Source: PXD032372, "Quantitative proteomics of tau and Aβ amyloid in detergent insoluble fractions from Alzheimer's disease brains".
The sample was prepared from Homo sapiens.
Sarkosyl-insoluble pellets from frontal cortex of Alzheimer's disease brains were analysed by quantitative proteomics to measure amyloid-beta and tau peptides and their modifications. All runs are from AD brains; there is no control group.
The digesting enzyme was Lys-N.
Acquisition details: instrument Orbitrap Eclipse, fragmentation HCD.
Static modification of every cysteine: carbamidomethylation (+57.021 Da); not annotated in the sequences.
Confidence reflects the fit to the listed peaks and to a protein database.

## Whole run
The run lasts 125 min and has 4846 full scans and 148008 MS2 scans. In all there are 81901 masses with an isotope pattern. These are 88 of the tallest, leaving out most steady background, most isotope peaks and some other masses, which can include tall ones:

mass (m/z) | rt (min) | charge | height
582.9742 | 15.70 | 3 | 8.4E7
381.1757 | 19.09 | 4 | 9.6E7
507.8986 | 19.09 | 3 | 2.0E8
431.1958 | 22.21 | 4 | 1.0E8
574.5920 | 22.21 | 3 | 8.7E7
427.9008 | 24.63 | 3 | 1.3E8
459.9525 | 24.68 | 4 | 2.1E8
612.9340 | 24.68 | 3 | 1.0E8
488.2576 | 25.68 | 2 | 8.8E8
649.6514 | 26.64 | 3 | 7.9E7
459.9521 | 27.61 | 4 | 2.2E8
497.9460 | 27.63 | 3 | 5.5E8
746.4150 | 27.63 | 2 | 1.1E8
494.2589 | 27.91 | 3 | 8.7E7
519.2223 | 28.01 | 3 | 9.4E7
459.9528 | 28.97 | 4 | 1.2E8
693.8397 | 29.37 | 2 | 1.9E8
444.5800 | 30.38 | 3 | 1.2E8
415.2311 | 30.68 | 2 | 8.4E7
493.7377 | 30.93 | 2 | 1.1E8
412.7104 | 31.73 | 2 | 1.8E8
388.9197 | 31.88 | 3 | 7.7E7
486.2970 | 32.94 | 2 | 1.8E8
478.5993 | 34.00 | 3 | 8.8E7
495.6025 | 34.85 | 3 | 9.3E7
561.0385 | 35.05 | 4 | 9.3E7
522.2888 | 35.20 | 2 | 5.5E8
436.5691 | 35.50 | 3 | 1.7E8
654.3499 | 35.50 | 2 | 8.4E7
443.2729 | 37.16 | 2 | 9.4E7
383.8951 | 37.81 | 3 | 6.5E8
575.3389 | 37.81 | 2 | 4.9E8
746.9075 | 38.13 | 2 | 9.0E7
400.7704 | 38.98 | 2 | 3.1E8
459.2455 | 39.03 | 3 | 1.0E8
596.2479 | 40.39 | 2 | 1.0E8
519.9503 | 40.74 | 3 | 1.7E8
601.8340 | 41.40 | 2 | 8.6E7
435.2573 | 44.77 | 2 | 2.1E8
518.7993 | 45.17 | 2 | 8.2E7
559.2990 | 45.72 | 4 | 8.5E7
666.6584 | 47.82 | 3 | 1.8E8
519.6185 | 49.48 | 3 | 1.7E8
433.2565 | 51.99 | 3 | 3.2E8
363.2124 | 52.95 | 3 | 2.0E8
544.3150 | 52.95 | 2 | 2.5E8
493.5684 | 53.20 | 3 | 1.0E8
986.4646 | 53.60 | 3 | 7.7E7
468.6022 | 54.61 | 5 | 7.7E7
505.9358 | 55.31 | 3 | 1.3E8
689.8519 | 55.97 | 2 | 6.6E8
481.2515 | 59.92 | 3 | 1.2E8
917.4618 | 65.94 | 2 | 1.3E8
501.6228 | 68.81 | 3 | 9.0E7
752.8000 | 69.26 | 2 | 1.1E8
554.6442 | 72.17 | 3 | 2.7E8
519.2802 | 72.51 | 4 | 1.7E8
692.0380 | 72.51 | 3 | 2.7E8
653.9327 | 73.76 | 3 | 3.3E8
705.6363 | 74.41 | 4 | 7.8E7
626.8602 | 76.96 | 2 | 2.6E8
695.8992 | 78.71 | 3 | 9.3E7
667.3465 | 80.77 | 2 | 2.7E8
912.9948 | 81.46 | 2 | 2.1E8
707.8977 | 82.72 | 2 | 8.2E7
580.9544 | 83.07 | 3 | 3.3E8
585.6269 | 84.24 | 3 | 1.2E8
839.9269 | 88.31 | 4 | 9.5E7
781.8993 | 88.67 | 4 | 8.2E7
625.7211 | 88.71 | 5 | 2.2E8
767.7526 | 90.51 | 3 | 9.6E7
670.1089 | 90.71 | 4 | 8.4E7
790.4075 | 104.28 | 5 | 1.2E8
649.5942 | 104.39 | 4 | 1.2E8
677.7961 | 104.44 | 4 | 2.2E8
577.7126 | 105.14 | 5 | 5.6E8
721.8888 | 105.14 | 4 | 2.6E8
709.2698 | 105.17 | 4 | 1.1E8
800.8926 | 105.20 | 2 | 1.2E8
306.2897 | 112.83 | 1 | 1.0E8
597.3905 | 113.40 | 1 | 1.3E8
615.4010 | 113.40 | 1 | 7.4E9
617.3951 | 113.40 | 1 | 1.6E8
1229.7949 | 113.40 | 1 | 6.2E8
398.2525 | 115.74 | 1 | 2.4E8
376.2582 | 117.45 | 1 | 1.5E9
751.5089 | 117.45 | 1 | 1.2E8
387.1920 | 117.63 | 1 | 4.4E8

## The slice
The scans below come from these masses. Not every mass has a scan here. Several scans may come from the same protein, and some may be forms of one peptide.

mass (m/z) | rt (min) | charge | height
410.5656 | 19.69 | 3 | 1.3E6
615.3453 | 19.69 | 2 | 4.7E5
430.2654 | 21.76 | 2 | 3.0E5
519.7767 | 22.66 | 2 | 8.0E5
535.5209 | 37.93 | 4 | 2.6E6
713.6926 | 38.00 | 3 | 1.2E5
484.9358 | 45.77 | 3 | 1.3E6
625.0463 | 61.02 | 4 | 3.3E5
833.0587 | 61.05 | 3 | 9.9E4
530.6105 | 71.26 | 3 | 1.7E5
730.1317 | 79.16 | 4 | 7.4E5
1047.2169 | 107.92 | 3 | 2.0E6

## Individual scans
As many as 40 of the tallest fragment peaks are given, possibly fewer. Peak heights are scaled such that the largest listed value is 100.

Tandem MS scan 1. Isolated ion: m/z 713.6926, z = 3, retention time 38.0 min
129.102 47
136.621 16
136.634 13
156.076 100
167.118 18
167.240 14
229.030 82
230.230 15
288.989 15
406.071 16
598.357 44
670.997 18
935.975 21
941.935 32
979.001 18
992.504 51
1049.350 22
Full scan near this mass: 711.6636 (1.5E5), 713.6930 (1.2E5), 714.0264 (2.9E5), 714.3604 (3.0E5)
Fragment matches: 156.076 [y1 +H], 941.935 [y17++], 670.997 [y18+++ +K], 129.102 [b2++ +KK], 935.975 [b17++], 992.504 [b18++ +L]
Leading candidate: KKEEELQGALARGDDETLH (tentative)
From: Myosin-10 (MYH10, P35580), if the peptide is right

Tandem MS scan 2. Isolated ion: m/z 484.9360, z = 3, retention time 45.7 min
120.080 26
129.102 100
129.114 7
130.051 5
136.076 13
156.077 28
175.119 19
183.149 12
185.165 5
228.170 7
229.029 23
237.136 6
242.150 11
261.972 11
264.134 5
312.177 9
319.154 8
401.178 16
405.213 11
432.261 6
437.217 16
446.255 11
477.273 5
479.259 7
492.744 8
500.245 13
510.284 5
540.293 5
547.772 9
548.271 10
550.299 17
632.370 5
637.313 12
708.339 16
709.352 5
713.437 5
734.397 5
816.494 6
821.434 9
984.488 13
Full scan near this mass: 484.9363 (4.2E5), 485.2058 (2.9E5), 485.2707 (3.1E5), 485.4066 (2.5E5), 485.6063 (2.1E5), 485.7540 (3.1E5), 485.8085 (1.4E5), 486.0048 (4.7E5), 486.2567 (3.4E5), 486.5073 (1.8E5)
Fragment matches: 156.077 [y1 +H], 401.178 [y4 +ASS], 500.245 [y5 +V], 637.313 [y6 +H], 319.154 [y6++], 708.339 [y7 +A], 821.434 [y8 +L], 984.488 [y9 +Y], 492.744 [y9++], 228.170 [b2 +KV], 632.370 [b5 +IQY], 816.494 [b7 +LA], 477.273 [b8++ +H], 547.772 [y10-H2O++], 548.271 [y10-NH3++], 479.259 [p-NH3+++], 405.213 [internal-IQY], 136.076 [Imm-Y]
Leading candidate: KVIQYLAHVASSH (firm)
From: Myosin-10 (MYH10, P35580)

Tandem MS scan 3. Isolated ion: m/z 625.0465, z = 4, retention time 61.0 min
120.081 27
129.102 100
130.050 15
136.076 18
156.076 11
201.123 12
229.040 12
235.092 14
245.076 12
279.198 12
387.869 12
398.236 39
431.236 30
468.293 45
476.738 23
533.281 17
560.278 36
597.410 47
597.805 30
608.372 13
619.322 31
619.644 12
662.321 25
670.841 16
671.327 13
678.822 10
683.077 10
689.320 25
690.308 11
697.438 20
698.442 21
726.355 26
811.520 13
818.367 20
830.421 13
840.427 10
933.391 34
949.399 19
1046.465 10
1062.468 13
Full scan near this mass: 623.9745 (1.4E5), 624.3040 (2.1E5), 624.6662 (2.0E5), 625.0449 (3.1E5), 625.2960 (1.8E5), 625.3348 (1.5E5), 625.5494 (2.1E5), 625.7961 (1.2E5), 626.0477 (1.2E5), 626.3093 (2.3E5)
Fragment matches: 431.236 [y4], 560.278 [y5 +E], 689.320 [y6 +E], 818.367 [y7 +E], 933.391 [y8 +D], 1046.465 [y9 +L], 476.738 [b8++], 533.281 [b9++ +L], 597.805 [b10++ +E], 662.321 [b11++ +E], 726.355 [b12++ +Q], 1062.468 [b18++], 130.050 [y1-NH3]
Leading candidate: KMQAHIQDLEEQLDEEEGARQ (firm)
From: Myosin-10 (MYH10, P35580)

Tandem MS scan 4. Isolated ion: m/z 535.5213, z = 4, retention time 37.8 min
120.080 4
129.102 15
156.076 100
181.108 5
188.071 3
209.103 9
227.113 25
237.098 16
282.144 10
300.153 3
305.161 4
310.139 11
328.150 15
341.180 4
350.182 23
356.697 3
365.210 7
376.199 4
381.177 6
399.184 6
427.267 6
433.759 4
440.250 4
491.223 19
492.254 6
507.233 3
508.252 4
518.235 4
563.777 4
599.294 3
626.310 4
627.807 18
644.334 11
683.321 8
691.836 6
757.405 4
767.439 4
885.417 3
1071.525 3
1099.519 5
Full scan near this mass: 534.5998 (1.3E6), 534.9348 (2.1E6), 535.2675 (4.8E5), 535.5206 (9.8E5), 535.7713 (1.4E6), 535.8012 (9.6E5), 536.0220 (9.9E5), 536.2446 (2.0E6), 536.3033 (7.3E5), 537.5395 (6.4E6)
Fragment matches: 156.076 [y1 +H], 507.233 [y9++], 563.777 [y10++ +L], 599.294 [y11++ +A], 627.807 [y12++ +G], 691.836 [y13++ +Q], 129.102 [b2++ +KK], 757.405 [b6], 683.321 [y13-NH3++], 626.310 [b5-H2O]
Leading candidate: KKEEELQGALARGDDETLH (good)
From: Myosin-10 (MYH10, P35580)

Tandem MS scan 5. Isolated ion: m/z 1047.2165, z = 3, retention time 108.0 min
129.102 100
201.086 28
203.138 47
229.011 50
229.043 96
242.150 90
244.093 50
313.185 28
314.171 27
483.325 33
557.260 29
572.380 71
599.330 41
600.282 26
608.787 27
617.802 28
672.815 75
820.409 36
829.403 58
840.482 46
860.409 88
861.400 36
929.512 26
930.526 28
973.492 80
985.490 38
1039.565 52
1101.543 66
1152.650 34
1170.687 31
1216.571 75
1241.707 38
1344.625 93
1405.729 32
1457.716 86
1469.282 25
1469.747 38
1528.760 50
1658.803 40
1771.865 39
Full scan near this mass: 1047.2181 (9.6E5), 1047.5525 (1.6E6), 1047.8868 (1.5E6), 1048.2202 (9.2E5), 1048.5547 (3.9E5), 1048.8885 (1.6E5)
Fragment matches: 203.138 [y2 +LA], 572.380 [y5 +KLQ], 929.512 [y8 +DEL], 1170.687 [y10 +QI], 1241.707 [y11 +A], 860.409 [b8], 973.492 [b9 +L], 1101.543 [b10 +Q], 1216.571 [b11 +D], 608.787 [b11++], 1344.625 [b12 +Q], 672.815 [b12++], 1457.716 [b13 +I], 1528.760 [b14 +A], 829.403 [b15++ +E], 985.490 [b18++ +LQA], 1469.282 [b26++], 313.185 [y3-H2O], 314.171 [y3-NH3], 1152.650 [y10-H2O], 600.282 [b11-NH3++], 820.409 [b15-H2O++], 201.086 [internal-AE], 242.150 [internal-LQ], 244.093 [internal-QD]
Leading candidate: KLDGETTDLQDQIAELQAQIDELKLQLA (good)
From: Myosin-10 (MYH10, P35580)

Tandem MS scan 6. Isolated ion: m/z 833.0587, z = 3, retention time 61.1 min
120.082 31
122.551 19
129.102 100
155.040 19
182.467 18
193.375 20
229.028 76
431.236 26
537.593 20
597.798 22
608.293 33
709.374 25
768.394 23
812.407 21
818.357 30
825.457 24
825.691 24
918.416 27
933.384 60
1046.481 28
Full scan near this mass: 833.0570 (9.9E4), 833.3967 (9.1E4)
Same neutral mass as scan 3, in a different charge state and at about the same time. The peaks in common include scan 3's b10++, y4, y7, y8 and y9.
Fragment matches: 431.236 [y4], 818.357 [y7 +EEE], 933.384 [y8 +D], 1046.481 [y9 +L], 709.374 [b6], 597.798 [b10++]
Leading candidate: KMQAHIQDLEEQLDEEEGARQ (good)
From: Myosin-10 (MYH10, P35580)

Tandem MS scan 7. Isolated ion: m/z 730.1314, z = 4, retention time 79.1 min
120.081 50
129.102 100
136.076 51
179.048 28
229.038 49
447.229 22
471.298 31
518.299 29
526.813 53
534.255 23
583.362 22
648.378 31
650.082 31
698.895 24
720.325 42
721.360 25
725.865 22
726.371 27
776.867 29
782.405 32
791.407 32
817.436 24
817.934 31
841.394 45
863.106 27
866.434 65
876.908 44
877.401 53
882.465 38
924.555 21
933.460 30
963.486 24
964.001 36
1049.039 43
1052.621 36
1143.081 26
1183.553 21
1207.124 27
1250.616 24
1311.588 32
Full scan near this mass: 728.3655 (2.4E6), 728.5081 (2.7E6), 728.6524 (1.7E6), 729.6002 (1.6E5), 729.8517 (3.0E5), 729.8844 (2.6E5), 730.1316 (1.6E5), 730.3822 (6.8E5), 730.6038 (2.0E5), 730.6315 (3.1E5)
Fragment matches: 447.229 [y4], 791.407 [y7 +SEK], 534.255 [y9++ +FE], 1311.588 [y11 +ED], 720.325 [y12++ +Q], 776.867 [y13++ +L], 841.394 [y14++ +E], 876.908 [y15++ +A], 933.460 [y16++ +I], 924.555 [b8], 1052.621 [b9 +Q], 526.813 [b9++], 583.362 [b10++ +I], 518.299 [b9-NH3++], 725.865 [p-NH3++++], 120.081 [Imm-F]
Leading candidate: KVVRELQAQIAELQEDFESEKASRN (good)
From: Myosin-10 (MYH10, P35580)

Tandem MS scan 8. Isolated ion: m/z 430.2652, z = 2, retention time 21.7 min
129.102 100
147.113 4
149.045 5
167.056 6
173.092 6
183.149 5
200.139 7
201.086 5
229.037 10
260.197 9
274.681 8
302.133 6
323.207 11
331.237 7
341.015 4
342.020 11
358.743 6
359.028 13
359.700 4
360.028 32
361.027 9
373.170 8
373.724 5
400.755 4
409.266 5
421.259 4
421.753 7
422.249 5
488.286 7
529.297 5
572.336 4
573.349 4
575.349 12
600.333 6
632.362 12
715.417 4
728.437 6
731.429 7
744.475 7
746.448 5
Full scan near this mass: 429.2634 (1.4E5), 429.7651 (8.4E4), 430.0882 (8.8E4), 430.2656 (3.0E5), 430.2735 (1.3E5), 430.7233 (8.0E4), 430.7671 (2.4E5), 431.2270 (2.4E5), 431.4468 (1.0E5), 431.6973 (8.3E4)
Fragment matches: 260.197 [y2 +KI], 331.237 [y3 +A], 632.362 [y6 +TAE], 731.429 [y7 +V], 529.297 [b5], 600.333 [b6 +A], 728.437 [b7 +K], 572.336 [a6], 421.259 [p-H2O++], 421.753 [p-NH3++]
Leading candidate: KVTAEAKI (firm)
From: Myosin-10 (MYH10, P35580) (or a close relative)

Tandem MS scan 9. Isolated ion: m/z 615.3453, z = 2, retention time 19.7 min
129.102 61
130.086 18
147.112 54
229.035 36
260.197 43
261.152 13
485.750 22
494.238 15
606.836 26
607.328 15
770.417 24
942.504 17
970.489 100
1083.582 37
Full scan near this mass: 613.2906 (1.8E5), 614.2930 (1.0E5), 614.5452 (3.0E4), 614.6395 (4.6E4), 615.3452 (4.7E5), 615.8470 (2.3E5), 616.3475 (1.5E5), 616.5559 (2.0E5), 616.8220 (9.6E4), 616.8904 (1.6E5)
Fragment matches: 147.112 [y1 +K], 260.197 [y2 +L], 770.417 [b6], 970.489 [b8 +AE], 485.750 [b8++], 1083.582 [b9 +L], 129.102 [y1-H2O], 130.086 [y1-NH3], 942.504 [a8], 606.836 [p-NH3++]
Leading candidate: KREQEVAELK (good)
From: Myosin-10 (MYH10, P35580)

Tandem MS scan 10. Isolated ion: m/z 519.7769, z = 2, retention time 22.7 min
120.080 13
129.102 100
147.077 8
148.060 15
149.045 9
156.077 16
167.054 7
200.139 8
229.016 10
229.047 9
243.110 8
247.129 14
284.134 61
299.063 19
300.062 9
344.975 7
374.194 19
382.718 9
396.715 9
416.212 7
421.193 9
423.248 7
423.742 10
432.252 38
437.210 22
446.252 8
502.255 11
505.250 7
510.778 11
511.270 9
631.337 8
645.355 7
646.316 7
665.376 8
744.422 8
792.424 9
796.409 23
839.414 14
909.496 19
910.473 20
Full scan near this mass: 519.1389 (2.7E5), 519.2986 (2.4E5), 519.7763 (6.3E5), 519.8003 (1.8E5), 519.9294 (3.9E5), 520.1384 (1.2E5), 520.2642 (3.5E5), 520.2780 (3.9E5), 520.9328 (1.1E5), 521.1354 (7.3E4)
Fragment matches: 148.060 [y1 +E], 247.129 [y2 +V], 839.414 [y7], 200.139 [b2 +KA], 416.212 [b4 +TD], 645.355 [b6 +KT], 792.424 [b7 +F], 396.715 [b7++], 446.252 [b8++ +V], 120.080 [Imm-F]
Leading candidate: KATDKTFVE (firm)
From: Myosin-10 (MYH10, P35580)

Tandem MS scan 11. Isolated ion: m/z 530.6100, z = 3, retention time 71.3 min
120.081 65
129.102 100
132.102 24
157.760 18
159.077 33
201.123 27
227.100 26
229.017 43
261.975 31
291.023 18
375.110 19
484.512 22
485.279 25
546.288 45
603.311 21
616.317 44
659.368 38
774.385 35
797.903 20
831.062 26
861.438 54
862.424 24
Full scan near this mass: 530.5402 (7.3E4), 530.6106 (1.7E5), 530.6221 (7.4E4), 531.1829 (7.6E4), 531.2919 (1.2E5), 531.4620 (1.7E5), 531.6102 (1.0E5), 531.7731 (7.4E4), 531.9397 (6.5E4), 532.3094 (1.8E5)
Fragment matches: 132.102 [y1 +L], 546.288 [y4 +EER], 659.368 [y5 +L], 774.385 [y6 +D], 861.438 [y7 +S], 485.279 [b4], 616.317 [b5 +M], 120.081 [b2-H2O++], 201.123 [internal-IS]
Leading candidate: KQEVMISDLEERL (firm)
From: Myosin-10 (MYH10, P35580)

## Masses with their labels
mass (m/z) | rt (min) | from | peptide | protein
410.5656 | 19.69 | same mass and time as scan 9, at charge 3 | KREQEVAELK | MYH10
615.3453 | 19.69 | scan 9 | KREQEVAELK | MYH10
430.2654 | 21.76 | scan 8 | KVTAEAKI | MYH10 (or a close relative)
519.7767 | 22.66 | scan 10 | KATDKTFVE | MYH10
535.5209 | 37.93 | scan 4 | KKEEELQGALARGDDETLH | MYH10
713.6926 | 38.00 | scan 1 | KKEEELQGALARGDDETLH (uncertain) | MYH10, if the peptide is right
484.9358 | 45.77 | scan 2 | KVIQYLAHVASSH | MYH10
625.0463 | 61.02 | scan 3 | KMQAHIQDLEEQLDEEEGARQ | MYH10
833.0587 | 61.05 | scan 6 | KMQAHIQDLEEQLDEEEGARQ | MYH10
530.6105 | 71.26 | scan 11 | KQEVMISDLEERL | MYH10
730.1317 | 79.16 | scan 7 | KVVRELQAQIAELQEDFESEKASRN | MYH10
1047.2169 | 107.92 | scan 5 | KLDGETTDLQDQIAELQAQIDELKLQLA | MYH10

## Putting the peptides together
- Scans 2, 3, 4, 5, 6, 7, 8, 9, 10 and 11: 9 peptides of Myosin-10 (MYH10, P35580). These scans cover residues 190-202, 543-551, 947-967, 973-980, 1031-1043, 1059-1105, 1111-1135 and 1171-1180 of its 1976 residues. 1 of the peptides could also come from a close relative. Scan 1 may belong here too.